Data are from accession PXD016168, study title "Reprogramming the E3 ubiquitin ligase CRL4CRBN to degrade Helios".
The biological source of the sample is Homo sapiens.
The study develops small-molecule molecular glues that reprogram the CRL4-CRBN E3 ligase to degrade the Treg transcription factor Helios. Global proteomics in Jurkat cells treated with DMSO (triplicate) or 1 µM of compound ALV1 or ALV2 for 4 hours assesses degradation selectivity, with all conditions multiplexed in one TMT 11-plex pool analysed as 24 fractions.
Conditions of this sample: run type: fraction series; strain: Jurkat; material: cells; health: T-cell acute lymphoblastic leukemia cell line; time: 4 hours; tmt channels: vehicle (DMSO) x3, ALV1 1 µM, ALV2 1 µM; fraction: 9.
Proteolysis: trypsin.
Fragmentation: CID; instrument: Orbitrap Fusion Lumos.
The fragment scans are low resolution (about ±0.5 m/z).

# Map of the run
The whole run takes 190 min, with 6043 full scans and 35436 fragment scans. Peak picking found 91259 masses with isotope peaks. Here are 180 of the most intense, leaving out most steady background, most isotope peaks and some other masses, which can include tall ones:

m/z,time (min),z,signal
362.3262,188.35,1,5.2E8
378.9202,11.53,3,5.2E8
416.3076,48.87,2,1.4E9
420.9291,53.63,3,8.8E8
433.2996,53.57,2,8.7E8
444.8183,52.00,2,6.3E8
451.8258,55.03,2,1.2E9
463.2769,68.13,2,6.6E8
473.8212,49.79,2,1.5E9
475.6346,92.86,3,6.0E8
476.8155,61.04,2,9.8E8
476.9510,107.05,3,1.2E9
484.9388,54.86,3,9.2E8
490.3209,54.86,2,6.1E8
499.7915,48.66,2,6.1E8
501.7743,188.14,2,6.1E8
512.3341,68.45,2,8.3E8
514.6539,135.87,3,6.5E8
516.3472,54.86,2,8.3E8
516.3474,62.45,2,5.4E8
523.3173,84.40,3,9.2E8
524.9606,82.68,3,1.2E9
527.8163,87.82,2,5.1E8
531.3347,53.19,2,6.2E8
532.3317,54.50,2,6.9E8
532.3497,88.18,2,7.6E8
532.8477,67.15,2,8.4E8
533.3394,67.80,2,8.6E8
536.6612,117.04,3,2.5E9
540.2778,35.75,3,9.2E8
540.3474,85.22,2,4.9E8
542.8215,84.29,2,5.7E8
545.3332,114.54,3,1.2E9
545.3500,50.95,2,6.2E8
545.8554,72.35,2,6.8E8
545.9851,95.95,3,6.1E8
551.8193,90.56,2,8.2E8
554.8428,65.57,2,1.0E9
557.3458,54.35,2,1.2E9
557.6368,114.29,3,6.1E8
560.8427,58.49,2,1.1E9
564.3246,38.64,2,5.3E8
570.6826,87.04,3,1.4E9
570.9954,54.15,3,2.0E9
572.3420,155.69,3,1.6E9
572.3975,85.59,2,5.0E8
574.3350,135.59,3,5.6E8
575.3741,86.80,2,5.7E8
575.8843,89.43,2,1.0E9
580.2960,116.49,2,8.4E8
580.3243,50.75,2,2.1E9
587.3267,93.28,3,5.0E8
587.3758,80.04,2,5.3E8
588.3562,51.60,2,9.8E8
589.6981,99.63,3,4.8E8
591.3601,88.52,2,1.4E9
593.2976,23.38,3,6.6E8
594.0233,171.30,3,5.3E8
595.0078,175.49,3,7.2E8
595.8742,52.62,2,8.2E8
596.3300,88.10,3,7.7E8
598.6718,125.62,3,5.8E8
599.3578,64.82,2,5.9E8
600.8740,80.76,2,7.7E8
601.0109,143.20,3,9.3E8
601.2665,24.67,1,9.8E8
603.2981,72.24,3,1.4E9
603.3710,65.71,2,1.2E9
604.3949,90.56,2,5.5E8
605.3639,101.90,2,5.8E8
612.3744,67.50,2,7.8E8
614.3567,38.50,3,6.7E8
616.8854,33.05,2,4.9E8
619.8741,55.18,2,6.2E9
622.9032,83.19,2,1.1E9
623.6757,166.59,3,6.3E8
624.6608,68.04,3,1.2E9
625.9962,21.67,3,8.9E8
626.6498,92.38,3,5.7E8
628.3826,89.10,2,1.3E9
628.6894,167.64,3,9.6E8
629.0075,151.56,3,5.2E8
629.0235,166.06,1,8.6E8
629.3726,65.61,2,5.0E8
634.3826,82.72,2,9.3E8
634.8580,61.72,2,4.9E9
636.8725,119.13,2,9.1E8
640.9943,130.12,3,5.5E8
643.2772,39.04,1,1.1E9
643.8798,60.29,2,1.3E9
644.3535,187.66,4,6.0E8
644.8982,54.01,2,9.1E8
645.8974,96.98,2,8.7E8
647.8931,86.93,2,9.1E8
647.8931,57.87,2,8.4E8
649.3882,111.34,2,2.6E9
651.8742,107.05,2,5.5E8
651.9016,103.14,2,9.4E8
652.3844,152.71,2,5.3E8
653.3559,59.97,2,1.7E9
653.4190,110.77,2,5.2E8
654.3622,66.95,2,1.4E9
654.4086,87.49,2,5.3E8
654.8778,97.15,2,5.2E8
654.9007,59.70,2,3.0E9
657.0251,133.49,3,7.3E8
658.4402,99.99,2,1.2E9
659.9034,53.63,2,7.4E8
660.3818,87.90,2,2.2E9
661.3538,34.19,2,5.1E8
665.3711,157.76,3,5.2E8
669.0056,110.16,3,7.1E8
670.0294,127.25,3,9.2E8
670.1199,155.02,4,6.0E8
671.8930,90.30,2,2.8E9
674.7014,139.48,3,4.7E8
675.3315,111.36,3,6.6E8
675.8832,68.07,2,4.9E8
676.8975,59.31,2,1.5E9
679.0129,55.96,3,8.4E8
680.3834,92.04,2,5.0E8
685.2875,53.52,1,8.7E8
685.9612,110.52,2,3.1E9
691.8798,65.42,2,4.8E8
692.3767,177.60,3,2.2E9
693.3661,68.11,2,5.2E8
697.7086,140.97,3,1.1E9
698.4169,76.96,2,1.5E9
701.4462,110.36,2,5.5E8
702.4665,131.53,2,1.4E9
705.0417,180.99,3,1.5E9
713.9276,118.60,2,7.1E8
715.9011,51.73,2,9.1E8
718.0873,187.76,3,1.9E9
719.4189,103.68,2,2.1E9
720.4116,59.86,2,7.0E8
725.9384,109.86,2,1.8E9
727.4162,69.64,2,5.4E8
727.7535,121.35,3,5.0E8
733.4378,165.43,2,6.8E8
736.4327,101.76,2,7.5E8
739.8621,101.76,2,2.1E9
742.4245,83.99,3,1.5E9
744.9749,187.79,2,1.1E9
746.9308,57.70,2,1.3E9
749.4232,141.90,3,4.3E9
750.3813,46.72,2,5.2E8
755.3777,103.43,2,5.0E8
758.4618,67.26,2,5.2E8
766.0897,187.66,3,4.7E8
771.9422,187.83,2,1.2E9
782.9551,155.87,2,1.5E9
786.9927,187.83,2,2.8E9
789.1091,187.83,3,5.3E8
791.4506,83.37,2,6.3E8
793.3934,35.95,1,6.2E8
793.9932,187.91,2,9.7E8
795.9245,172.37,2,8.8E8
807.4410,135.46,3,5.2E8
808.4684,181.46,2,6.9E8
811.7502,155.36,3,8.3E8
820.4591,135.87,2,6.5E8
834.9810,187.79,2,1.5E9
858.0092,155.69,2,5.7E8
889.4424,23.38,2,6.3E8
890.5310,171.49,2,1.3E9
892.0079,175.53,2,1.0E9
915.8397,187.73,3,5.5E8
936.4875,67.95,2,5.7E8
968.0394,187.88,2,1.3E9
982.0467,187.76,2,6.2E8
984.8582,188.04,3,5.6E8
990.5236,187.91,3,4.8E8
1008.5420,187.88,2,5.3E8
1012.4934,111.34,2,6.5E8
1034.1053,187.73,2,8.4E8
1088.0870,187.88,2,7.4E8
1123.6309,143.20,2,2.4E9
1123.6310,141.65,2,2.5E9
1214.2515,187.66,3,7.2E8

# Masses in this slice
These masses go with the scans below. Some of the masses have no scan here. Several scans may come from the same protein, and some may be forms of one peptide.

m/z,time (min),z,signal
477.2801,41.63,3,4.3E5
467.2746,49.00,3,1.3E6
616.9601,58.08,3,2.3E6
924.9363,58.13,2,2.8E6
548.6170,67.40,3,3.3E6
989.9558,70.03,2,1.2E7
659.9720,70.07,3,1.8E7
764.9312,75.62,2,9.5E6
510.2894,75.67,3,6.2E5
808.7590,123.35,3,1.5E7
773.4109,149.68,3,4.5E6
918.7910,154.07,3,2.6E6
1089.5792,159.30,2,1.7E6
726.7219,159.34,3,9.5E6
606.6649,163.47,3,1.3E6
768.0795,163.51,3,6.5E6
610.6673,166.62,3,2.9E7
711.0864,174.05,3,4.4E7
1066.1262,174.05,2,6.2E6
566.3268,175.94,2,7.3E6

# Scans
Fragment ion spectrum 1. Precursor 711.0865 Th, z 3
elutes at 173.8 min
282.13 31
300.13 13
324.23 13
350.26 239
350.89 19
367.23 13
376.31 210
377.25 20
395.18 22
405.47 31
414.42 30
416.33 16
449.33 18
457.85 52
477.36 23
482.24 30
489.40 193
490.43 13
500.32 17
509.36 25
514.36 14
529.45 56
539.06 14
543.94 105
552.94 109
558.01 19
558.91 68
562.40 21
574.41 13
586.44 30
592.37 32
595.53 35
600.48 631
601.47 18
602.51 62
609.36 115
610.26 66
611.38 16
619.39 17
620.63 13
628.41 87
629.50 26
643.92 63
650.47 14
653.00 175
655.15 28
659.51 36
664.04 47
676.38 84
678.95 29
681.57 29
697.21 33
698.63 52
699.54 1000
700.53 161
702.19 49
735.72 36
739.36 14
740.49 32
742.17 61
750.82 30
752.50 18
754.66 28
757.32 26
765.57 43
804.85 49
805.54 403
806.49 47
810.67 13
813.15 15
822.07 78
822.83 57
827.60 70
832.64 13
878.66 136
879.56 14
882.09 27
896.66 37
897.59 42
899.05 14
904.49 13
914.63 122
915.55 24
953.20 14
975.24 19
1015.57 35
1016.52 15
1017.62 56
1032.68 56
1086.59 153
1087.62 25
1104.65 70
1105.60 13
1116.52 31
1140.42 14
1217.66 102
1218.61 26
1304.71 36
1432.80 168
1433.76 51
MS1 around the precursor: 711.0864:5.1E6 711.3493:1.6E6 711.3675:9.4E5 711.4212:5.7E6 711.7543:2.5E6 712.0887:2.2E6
Best candidate: [+229.1629]-SVIFEPDSISQPIIK[+229.1629]
Posterior probability: 0.99
Explained peaks:
376.31 → y1
489.40 → y2
602.51 → y3
699.54 → y4
350.26 → y4^2+
827.60 → y5
414.42 → y5^2+
914.63 → y6
457.85 → y6^2+
664.04 → y10^2+
529.45 → b3
676.38 → b4
805.54 → b5
1017.62 → b7
509.36 → b7^2+
1104.65 → b8
552.94 → b8^2+
1217.66 → b9
609.36 → b9^2+
1304.71 → b10
653.00 → b10^2+
1432.80 → b11
765.57 → b12^2+
822.07 → b13^2+
878.66 → b14^2+
681.57 → y4-H2O
896.66 → y6-H2O
897.59 → y6-NH3
1086.59 → b8-H2O
543.94 → b8-H2O^2+
600.48 → b9-H2O^2+
643.92 → b10-H2O^2+
377.25 → y1 iso1
490.43 → y2 iso1
700.53 → y4 iso1
806.49 → b5 iso1
915.55 → y6 iso1
1087.62 → b8-H2O iso1
1105.60 → b8 iso1
1218.61 → b9 iso1
1433.76 → b11 iso1

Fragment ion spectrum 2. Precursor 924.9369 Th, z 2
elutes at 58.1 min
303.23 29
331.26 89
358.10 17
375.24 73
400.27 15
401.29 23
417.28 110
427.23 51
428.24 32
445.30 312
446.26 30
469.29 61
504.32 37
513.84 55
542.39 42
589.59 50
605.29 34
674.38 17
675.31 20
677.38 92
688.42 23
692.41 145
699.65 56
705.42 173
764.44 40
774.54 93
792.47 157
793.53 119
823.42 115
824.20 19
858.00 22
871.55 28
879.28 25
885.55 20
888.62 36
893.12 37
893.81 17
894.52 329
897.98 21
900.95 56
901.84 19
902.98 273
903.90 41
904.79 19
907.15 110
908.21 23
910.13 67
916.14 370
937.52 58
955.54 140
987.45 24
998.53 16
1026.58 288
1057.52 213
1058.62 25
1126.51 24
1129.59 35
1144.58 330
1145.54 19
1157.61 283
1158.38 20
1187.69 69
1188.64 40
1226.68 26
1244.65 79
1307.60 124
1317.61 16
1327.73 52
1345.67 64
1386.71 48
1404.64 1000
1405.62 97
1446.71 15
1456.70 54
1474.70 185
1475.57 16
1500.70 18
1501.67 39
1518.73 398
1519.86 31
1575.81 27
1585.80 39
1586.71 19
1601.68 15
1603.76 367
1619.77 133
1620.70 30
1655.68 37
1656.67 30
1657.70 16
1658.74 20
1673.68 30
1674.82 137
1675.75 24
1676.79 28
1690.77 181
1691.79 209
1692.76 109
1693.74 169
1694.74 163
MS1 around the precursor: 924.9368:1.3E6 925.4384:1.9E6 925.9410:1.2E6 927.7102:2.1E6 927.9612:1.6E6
Best candidate: [+229.1629]-TNPYSYAMSTEEAR
Posterior probability: 0.99
Explained peaks:
375.24 → y3
504.32 → y4
605.29 → y5
692.41 → y6
823.42 → y7
894.52 → y8
1057.52 → y9
1144.58 → y10
1307.60 → y11
1404.64 → y12
1518.73 → y13
331.26 → b1
445.30 → b2
542.39 → b3
705.42 → b4
792.47 → b5
955.54 → b6
1026.58 → b7
1157.61 → b8
1244.65 → b9
1345.67 → b10
1474.70 → b11
1603.76 → b12
1674.82 → b13
674.38 → y6-H2O
1126.51 → y10-H2O
1386.71 → y12-H2O
1500.70 → y13-H2O
1501.67 → y13-NH3
427.23 → b2-H2O
688.42 → b4-NH3
774.54 → b5-H2O
937.52 → b6-H2O
1226.68 → b9-H2O
1327.73 → b10-H2O
1456.70 → b11-H2O
1585.80 → b12-H2O
303.23 → a1
417.28 → a2
677.38 → a4
764.44 → a5
1129.59 → a8
1575.81 → a12
916.14 → prec-H2O^2+
446.26 → b2 iso1
1058.62 → y9 iso1
1145.54 → y10 iso1
1405.62 → y12 iso1
1475.57 → b11 iso1
1519.86 → y13 iso1
1675.75 → b13 iso1

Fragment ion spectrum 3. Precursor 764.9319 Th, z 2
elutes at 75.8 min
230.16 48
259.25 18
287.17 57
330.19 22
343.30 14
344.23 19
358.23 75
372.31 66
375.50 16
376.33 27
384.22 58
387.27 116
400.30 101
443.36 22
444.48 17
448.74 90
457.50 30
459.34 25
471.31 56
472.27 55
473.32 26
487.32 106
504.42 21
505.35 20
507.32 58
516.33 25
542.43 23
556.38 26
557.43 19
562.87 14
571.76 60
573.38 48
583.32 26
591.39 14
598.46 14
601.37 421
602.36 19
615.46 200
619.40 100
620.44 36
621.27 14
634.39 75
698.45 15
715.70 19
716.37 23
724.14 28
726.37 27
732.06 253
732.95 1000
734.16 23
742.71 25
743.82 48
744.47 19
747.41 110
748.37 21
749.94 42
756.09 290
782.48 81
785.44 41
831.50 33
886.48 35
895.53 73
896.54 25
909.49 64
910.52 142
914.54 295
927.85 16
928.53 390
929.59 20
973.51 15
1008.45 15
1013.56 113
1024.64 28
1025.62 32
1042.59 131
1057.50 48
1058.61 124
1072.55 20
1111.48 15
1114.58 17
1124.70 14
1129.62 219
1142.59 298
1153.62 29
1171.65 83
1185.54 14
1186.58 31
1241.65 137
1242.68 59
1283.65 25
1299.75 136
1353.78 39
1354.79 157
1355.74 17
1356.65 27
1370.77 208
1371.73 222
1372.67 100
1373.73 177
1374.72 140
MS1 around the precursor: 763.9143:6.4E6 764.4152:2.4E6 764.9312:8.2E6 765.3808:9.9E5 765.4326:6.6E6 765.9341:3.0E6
Best candidate: [+229.1629]-GLSNPSEVEVLR
Posterior probability: 0.99
Explained peaks:
387.27 → y3
516.33 → y4
615.46 → y5
831.50 → y7
928.53 → y8
1042.59 → y9
1129.62 → y10
287.17 → b1
400.30 → b2
487.32 → b3
601.37 → b4
698.45 → b5
785.44 → b6
914.54 → b7
1013.56 → b8
1142.59 → b9
1241.65 → b10
1354.79 → b11
726.37 → y6-H2O
910.52 → y8-H2O
1024.64 → y9-H2O
1025.62 → y9-NH3
583.32 → b4-H2O
259.25 → a1
372.31 → a2
459.34 → a3
573.38 → a4
886.48 → a7
756.09 → prec-H2O^2+
602.36 → b4 iso1
929.59 → y8 iso1
1355.74 → b11 iso1

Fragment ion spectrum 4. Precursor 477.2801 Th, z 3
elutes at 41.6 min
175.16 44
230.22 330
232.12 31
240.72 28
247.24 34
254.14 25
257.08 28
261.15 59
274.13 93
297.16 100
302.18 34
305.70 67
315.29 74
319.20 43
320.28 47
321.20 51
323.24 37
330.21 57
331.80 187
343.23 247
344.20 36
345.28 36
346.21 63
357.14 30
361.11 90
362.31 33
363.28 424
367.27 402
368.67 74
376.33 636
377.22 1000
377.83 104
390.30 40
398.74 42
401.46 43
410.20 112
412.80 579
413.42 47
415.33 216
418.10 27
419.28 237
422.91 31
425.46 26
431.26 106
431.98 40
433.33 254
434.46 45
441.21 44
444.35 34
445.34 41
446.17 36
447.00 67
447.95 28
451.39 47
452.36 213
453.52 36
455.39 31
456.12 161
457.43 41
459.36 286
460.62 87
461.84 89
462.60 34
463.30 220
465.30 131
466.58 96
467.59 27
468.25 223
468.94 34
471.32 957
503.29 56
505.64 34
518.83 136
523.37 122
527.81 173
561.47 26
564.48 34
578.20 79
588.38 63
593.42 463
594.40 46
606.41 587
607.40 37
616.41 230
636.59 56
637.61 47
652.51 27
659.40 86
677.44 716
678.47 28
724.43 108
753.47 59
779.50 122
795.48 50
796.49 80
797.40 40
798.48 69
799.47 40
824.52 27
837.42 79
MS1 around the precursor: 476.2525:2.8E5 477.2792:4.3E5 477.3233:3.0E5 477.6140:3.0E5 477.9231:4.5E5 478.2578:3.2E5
Best candidate: [+229.1629]-LHLC[+57.0215]AETK[+229.1629]
Posterior probability: 0.99
Explained peaks:
376.33 → y1
606.41 → y3
677.44 → y4
837.42 → y5
419.28 → y5^2+
363.28 → y7^3+
343.23 → b1
593.42 → b3
297.16 → b3^2+
753.47 → b4
377.22 → b4^2+
824.52 → b5
412.80 → b5^2+
527.81 → b7^2+
459.36 → y2-H2O
588.38 → y3-H2O
659.40 → y4-H2O
410.20 → y5-H2O^2+
468.25 → b6-H2O^2+
518.83 → b7-H2O^2+
315.29 → a1
452.36 → a2
471.32 → prec-H2O^3+
594.40 → b3 iso1
607.40 → y3 iso1
678.47 → y4 iso1

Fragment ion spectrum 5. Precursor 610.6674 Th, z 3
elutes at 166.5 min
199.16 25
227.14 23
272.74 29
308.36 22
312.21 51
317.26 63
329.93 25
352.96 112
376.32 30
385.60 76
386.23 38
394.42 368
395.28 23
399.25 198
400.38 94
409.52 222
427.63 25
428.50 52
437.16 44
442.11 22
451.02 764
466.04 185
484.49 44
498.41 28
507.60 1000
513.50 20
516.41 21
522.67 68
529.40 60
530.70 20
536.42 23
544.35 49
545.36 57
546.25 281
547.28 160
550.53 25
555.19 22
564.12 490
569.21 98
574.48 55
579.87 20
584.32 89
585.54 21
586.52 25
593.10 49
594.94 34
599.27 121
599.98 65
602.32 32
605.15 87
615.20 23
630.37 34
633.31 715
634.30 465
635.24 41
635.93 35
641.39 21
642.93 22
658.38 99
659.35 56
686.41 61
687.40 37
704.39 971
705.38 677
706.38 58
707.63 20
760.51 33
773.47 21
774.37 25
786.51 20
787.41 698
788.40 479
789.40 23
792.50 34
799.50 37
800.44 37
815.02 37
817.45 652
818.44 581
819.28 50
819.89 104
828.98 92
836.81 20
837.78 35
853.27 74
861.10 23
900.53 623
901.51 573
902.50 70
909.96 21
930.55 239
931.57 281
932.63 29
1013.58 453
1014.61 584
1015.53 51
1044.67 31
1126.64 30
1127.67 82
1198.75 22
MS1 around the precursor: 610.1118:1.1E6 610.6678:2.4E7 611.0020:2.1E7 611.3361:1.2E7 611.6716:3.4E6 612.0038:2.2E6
Best candidate: [+229.1629]-AGWNELLIASFSHR
Posterior probability: 0.99
Explained peaks:
312.21 → y2
399.25 → y3
546.25 → y4
633.31 → y5
704.39 → y6
352.96 → y6^2+
817.45 → y7
409.52 → y7^2+
930.55 → y8
466.04 → y8^2+
544.35 → b3
658.38 → b4
787.41 → b5
900.53 → b6
1013.58 → b7
507.60 → b7^2+
1126.64 → b8
564.12 → b8^2+
599.27 → b9^2+
641.39 → b4-NH3
516.41 → a3
819.89 → b13-H2O^2+ or b13-NH3^2+
659.35 → b4 iso1

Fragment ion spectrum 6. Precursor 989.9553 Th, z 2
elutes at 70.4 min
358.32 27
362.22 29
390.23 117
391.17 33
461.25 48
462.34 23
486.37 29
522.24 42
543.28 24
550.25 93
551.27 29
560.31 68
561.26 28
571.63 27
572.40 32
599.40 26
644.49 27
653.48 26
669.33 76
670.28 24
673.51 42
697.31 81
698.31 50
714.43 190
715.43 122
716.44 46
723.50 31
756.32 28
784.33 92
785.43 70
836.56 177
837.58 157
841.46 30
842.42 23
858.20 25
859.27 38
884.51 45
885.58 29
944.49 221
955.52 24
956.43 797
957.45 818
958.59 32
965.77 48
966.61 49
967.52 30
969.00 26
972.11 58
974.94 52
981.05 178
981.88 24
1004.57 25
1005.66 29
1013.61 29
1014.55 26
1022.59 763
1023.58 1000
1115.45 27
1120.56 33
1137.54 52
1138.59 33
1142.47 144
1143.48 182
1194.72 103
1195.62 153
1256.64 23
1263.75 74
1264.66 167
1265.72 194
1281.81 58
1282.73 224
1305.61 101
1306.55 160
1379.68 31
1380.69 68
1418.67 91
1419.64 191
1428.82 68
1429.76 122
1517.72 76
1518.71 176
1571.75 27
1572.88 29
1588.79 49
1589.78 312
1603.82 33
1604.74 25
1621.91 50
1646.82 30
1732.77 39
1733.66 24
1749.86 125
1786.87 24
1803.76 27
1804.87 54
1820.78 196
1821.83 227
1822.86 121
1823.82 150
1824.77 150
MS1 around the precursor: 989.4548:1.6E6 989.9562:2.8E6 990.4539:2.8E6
Best candidate: [+229.1629]-C[+57.0215]C[+57.0215]FSGDGEYIVAGSAR at M+1
Posterior probability: 0.99
Explained peaks:
461.25 → y5
560.31 → y6
673.51 → y7
836.56 → y8
1022.59 → y10
1137.54 → y11
1194.72 → y12
1428.82 → y14
550.25 → b2
697.31 → b3
784.33 → b4
841.46 → b5
956.43 → b6
1013.61 → b7
1142.47 → b8
1305.61 → b9
1418.67 → b10
1517.72 → b11
1732.77 → b14
1803.76 → b15
543.28 → y6-NH3
1004.57 → y10-H2O
1120.56 → y11-NH3
1263.75 → y13-H2O
1264.66 → y13-NH3
362.22 → a1
522.24 → a2
669.33 → a3
756.32 → a4
390.23 → y4 or b1
551.27 → b2 iso1
561.26 → y6 iso1
1138.59 → y11 iso1
1733.66 → b14 iso1

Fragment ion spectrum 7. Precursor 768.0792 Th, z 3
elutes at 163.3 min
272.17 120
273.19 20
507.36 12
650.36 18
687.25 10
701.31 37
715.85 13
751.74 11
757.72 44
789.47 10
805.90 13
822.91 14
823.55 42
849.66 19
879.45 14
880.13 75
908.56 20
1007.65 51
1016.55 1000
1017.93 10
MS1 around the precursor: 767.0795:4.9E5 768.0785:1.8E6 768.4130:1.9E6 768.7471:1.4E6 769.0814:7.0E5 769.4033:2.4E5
Best candidate: [+229.1629]-IGPYTFVQQHLMIGTDPR
Posterior probability: 0.90
Explained peaks:
272.17 → y2
1007.65 → b7
701.31 → b10^2+
757.72 → b11^2+

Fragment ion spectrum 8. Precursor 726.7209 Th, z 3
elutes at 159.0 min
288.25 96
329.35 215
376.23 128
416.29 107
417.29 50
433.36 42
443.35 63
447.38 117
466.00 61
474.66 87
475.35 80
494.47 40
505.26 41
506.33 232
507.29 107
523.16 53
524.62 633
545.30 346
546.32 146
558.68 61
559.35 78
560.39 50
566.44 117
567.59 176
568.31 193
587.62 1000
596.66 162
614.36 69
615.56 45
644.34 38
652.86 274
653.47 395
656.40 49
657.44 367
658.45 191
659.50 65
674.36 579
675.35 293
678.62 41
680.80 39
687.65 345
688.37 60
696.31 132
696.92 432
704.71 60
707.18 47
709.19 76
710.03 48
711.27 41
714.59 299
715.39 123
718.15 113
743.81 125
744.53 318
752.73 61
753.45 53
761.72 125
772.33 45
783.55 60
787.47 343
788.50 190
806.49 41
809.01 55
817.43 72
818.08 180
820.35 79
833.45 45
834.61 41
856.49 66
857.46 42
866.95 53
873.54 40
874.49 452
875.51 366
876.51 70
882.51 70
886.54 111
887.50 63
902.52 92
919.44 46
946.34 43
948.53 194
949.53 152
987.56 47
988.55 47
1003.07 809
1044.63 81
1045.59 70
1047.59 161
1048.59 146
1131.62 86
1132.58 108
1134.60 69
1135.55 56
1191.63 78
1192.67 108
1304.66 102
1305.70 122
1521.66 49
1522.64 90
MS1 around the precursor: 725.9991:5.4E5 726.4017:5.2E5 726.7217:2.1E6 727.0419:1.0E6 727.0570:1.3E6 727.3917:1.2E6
Best candidate: [+229.1629]-YIPTEDVSGLSLEEQLR
Posterior probability: 0.99
Explained peaks:
288.25 → y2
416.29 → y3
545.30 → y4
674.36 → y5
787.47 → y6
874.49 → y7
987.56 → y8
494.47 → y8^2+
1044.63 → y9
1131.62 → y10
566.44 → y10^2+
506.33 → b2
833.45 → b5
948.53 → b6
1047.59 → b7
1134.60 → b8
1191.63 → b9
596.66 → b9^2+
1304.66 → b10
652.86 → b10^2+
696.31 → b11^2+
817.43 → b13^2+
656.40 → y5-H2O
856.49 → y7-H2O
587.62 → b9-H2O^2+
687.65 → b11-H2O^2+
507.29 → b2 iso1
546.32 → y4 iso1
675.35 → y5 iso1
1135.55 → b8 iso1

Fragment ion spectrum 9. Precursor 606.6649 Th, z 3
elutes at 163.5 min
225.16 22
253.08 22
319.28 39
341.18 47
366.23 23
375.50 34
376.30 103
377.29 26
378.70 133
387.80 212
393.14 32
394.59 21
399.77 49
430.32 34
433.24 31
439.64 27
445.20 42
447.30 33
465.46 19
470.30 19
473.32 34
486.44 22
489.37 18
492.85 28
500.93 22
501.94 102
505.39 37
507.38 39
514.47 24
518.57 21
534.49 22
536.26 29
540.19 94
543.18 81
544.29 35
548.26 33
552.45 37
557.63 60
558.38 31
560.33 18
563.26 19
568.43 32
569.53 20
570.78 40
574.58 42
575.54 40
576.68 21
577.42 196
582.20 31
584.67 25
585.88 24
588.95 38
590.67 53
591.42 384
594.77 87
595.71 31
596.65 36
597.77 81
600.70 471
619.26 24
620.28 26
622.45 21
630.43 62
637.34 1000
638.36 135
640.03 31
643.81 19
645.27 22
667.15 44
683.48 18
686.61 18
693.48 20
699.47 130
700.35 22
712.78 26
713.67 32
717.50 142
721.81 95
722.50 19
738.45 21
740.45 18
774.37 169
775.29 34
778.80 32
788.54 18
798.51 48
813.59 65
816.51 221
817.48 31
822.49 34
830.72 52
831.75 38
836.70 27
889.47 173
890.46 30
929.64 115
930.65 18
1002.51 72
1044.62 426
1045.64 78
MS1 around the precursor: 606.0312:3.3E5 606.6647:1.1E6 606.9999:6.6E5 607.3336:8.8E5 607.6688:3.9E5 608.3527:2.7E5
Best candidate: [+229.1629]-LSLSSVLDHPFMSR
Posterior probability: 0.99
Explained peaks:
393.14 → y3
540.19 → y4
637.34 → y5
774.37 → y6
387.80 → y6^2+
889.47 → y7
445.20 → y7^2+
1002.51 → y8
501.94 → y8^2+
594.77 → y10^2+
738.45 → y13^2+
430.32 → b2
630.43 → b4
717.50 → b5
816.51 → b6
929.64 → b7
1044.62 → b8
591.42 → b9^2+
822.49 → b13^2+
699.47 → b5-H2O
798.51 → b6-H2O
600.70 → prec-H2O^3+
700.35 → b5-H2O iso1
775.29 → y6 iso1
817.48 → b6 iso1
890.46 → y7 iso1
930.65 → b7 iso1
1045.64 → b8 iso1

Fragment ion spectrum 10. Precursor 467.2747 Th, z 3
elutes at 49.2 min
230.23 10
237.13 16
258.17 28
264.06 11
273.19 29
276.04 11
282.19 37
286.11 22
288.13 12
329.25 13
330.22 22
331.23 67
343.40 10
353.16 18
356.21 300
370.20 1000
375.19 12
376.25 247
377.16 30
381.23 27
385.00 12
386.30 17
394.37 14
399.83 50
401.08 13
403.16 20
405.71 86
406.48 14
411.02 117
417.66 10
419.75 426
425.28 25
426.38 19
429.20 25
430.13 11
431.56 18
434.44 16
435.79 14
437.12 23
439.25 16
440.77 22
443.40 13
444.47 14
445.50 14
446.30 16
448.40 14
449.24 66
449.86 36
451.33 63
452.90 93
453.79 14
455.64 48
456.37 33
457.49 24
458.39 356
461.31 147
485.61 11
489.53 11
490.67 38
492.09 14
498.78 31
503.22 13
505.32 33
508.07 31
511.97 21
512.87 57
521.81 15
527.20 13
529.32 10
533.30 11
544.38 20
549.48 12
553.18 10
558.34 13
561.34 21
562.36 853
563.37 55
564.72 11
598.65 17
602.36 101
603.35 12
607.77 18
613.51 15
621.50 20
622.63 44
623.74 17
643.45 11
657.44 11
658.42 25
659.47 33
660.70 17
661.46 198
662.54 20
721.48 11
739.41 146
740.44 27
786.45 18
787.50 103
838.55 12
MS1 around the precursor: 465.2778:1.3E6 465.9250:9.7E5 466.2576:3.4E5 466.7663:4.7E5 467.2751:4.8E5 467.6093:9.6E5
Best candidate: [+229.1629]-LDSGHVWK[+229.1629]
Posterior probability: 0.98
Explained peaks:
376.25 → y1
562.36 → y2
661.46 → y3
399.83 → y4^2+
458.39 → b2
602.36 → b4
739.41 → b5
370.20 → b5^2+
419.75 → b6^2+
512.87 → b7^2+
411.02 → b6-H2O^2+
461.31 → prec-H2O^3+
377.16 → y1 iso1
563.37 → y2 iso1
603.35 → b4 iso1
662.54 → y3 iso1
740.44 → b5 iso1

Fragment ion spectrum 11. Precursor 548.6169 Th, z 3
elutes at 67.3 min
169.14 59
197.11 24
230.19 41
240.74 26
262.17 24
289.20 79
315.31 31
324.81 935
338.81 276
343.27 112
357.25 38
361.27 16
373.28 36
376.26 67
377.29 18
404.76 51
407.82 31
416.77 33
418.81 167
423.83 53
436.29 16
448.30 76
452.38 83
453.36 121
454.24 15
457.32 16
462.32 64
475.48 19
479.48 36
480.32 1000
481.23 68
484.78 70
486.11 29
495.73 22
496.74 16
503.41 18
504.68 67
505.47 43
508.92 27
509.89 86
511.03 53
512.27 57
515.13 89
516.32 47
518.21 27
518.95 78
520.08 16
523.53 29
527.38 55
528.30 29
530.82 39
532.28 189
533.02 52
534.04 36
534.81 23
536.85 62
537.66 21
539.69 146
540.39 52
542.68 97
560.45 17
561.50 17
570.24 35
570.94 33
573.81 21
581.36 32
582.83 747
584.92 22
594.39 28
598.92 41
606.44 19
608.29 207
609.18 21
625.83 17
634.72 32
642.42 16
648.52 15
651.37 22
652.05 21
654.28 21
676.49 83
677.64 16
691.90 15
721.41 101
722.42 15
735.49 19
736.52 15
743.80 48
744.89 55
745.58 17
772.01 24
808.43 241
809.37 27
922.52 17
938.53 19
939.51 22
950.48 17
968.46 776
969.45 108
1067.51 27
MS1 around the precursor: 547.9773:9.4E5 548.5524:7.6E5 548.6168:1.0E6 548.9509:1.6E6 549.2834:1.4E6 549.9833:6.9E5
Best candidate: [+229.1629]-IHPVC[+57.0215]SLC[+57.0215]WSR
Posterior probability: 0.99
Explained peaks:
262.17 → y2
448.30 → y3
608.29 → y4
721.41 → y5
808.43 → y6
404.76 → y6^2+
968.46 → y7
484.78 → y7^2+
1067.51 → y8
582.83 → y9^2+
651.37 → y10^2+
343.27 → b1
480.32 → b2
676.49 → b4
338.81 → b4^2+
418.81 → b5^2+
518.95 → b7^2+
598.92 → b8^2+
453.36 → b6-H2O^2+
509.89 → b7-H2O^2+
315.31 → a1
452.38 → a2
542.68 → prec-H2O^3+
481.23 → b2 iso1
609.18 → y4 iso1
677.64 → b4 iso1
722.42 → y5 iso1
809.37 → y6 iso1
969.45 → y7 iso1

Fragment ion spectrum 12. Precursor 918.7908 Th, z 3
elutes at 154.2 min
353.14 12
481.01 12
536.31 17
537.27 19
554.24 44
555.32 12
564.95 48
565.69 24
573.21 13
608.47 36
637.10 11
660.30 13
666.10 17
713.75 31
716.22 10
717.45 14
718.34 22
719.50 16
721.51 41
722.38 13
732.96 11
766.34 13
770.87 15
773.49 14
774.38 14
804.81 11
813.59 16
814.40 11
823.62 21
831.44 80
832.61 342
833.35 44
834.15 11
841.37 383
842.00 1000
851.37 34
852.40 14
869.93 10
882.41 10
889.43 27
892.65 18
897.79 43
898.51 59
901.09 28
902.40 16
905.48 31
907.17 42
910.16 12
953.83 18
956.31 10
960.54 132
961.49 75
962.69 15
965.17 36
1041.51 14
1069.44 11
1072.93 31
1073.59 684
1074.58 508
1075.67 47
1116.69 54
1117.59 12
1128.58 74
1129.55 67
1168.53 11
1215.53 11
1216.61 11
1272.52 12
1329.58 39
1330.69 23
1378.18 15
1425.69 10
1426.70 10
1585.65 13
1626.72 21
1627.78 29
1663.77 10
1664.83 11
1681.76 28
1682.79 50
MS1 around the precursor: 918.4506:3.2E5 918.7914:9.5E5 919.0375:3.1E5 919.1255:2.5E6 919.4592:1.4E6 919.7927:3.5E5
Best candidate: [+229.1629]-MELDLELPPGTGGSPAEGGGSGGGGGLR
Posterior probability: 0.98
Explained peaks:
1128.58 → y14
564.95 → y14^2+
608.47 → y15^2+
1329.58 → y17
1681.76 → y21
841.37 → y21^2+
718.34 → b4
1073.59 → b7
1626.72 → b14
832.61 → y21-H2O^2+
960.54 → b6 or y12
1074.58 → b7 iso1
1129.55 → y14 iso1
1330.69 → y17 iso1

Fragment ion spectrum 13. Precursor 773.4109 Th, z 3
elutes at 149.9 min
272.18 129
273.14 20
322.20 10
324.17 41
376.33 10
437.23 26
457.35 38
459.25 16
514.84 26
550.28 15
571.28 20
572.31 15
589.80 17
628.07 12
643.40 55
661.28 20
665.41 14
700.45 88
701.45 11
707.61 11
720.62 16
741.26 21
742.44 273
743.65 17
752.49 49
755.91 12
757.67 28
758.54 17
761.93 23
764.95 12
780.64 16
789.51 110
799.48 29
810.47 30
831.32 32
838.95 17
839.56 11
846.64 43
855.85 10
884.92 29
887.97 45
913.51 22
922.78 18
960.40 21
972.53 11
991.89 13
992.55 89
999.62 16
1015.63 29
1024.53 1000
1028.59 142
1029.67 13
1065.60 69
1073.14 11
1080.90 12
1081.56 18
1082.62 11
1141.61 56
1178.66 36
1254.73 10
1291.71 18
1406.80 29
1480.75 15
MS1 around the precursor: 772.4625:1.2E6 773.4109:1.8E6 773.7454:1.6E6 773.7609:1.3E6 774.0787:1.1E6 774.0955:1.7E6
Best candidate: [+229.1629]-IGPYTFVQQHLM[+15.9949]IGTDPR
Posterior probability: 0.90
Explained peaks:
272.18 → y2
960.40 → y16^2+
700.45 → b10^2+
757.67 → b11^2+
831.32 → b12^2+
887.97 → b13^2+

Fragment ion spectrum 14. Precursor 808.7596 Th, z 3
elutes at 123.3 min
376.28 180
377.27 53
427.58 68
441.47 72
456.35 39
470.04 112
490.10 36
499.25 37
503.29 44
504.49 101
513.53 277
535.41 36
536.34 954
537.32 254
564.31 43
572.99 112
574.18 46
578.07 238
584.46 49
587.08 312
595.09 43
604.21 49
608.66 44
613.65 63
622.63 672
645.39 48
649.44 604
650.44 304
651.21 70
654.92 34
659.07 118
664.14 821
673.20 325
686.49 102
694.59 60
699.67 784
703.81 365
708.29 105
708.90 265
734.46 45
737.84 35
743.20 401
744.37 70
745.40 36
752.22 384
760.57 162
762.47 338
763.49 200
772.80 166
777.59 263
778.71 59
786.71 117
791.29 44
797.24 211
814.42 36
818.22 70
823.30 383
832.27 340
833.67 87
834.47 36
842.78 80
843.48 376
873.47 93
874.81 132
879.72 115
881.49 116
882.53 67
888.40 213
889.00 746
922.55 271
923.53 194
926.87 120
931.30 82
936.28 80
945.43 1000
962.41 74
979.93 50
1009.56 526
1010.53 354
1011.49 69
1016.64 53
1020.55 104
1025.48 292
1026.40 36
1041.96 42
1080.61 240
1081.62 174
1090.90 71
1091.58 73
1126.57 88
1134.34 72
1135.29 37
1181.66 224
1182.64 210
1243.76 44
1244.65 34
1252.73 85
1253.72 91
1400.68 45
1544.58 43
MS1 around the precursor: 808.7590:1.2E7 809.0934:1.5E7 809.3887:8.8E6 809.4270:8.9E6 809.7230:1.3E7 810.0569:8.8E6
Best candidate: [+229.1629]-IIQC[+57.0215]HGSFATASC[+57.0215]LIC[+57.0215]K[+229.1629]
Posterior probability: 0.99
Explained peaks:
376.28 → y1
536.34 → y2
649.44 → y3
762.47 → y4
922.55 → y5
1009.56 → y6
1080.61 → y7
1181.66 → y8
1252.73 → y9
772.80 → y12^2+
456.35 → b2
584.46 → b3
881.49 → b5
441.47 → b5^2+
470.04 → b6^2+
513.53 → b7^2+
587.08 → b8^2+
1243.76 → b9
622.63 → b9^2+
673.20 → b10^2+
708.29 → b11^2+
752.22 → b12^2+
832.27 → b13^2+
888.40 → b14^2+
945.43 → b15^2+
578.07 → b8-H2O^2+
1025.48 → b7 or b16^2+
377.27 → y1 iso1
537.32 → y2 iso1
650.44 → y3 iso1
763.49 → y4 iso1
882.53 → b5 iso1
923.53 → y5 iso1
1010.53 → y6 iso1
1081.62 → y7 iso1
1182.64 → y8 iso1
1244.65 → b9 iso1

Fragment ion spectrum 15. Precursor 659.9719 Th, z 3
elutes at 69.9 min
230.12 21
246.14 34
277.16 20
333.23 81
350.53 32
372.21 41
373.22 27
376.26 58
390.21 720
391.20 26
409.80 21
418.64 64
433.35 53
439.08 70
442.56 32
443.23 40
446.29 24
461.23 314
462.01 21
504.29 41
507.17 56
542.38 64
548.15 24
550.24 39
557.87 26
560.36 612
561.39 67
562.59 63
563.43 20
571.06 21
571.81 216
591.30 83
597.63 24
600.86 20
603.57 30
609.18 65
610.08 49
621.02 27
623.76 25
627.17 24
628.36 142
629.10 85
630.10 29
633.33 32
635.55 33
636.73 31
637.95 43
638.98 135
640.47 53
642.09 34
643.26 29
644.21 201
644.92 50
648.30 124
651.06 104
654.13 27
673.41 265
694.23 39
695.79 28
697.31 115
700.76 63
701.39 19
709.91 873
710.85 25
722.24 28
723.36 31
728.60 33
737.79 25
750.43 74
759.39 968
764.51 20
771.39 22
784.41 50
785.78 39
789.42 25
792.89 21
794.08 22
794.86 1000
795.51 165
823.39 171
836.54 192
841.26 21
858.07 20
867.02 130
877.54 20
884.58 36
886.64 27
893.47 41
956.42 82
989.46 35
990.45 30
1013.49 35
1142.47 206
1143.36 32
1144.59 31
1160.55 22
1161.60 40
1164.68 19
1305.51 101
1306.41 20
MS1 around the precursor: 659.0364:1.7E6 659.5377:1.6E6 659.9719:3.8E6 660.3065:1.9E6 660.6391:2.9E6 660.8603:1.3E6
Best candidate: [+229.1629]-C[+57.0215]C[+57.0215]FSGDGEYIVAGSAR
Posterior probability: 0.99
Explained peaks:
246.14 → y2
333.23 → y3
461.23 → y5
560.36 → y6
673.41 → y7
836.54 → y8
550.24 → b2
697.31 → b3
784.41 → b4
956.42 → b6
1013.49 → b7
1142.47 → b8
571.81 → b8^2+
1305.51 → b9
709.91 → b10^2+
759.39 → b11^2+
867.02 → b14^2+
372.21 → y4-H2O
443.23 → y5-H2O
644.21 → b9-H2O^2+
390.21 → y4 or b1
794.86 → y15^2+ or b12^2+
823.39 → b5-H2O or b13^2+
561.39 → y6 iso1
1143.36 → b8 iso1
1306.41 → b9 iso1

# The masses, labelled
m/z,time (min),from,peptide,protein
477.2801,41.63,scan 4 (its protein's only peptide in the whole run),[+229.1629]-LHLC[+57.0215]AETK[+229.1629],PLEKHB1 (rests on one peptide)
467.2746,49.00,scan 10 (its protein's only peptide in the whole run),[+229.1629]-LDSGHVWK[+229.1629],FGD3 (rests on one peptide)
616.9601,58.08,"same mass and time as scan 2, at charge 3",[+229.1629]-TNPYSYAMSTEEAR,BIRC2
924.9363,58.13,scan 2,[+229.1629]-TNPYSYAMSTEEAR,BIRC2
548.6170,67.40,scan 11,[+229.1629]-IHPVC[+57.0215]SLC[+57.0215]WSR,RBBP5
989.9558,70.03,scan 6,[+229.1629]-C[+57.0215]C[+57.0215]FSGDGEYIVAGSAR at M+1,RBBP5
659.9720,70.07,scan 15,[+229.1629]-C[+57.0215]C[+57.0215]FSGDGEYIVAGSAR,RBBP5
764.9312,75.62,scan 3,[+229.1629]-GLSNPSEVEVLR,RXRB
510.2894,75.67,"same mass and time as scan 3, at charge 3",[+229.1629]-GLSNPSEVEVLR,RXRB
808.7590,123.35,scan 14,[+229.1629]-IIQC[+57.0215]HGSFATASC[+57.0215]LIC[+57.0215]K[+229.1629],SIRT1
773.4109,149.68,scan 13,[+229.1629]-IGPYTFVQQHLM[+15.9949]IGTDPR,SIRT1
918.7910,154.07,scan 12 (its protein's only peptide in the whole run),[+229.1629]-MELDLELPPGTGGSPAEGGGSGGGGGLR,PABIR1 (rests on one peptide)
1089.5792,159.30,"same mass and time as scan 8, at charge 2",[+229.1629]-YIPTEDVSGLSLEEQLR,BIRC2
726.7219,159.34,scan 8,[+229.1629]-YIPTEDVSGLSLEEQLR,BIRC2
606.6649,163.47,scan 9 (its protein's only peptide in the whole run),[+229.1629]-LSLSSVLDHPFMSR,PLK4 (rests on one peptide)
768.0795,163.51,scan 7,[+229.1629]-IGPYTFVQQHLMIGTDPR,SIRT1
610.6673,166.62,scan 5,[+229.1629]-AGWNELLIASFSHR,RXRB (or a close relative)
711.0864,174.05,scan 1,[+229.1629]-SVIFEPDSISQPIIK[+229.1629],NSMAF
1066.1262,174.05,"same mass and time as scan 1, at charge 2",[+229.1629]-SVIFEPDSISQPIIK[+229.1629],NSMAF
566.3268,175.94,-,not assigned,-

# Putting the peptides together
- Scans 2 and 8: 2 peptides of Baculoviral IAP repeat-containing protein 2 (BIRC2, Q13490). These scans cover residues 174-187 and 547-563 of its 618 residues.
- Scans 3 and 5: 2 peptides of Retinoic acid receptor RXR-beta (RXRB, P28702). These scans cover residues 374-387 and 453-464 of its 533 residues. 1 of the peptides could also come from a close relative.
- Scans 6, 11 and 15: 2 peptides of Retinoblastoma-binding protein 5 (RBBP5, Q15291). These scans cover residues 66-76 and 257-272 of its 538 residues.
- Scans 7, 13 and 14: 2 peptides of NAD-dependent protein deacetylase sirtuin-1 (SIRT1, Q96EB6). These scans cover residues 182-199 and 359-375 of its 747 residues.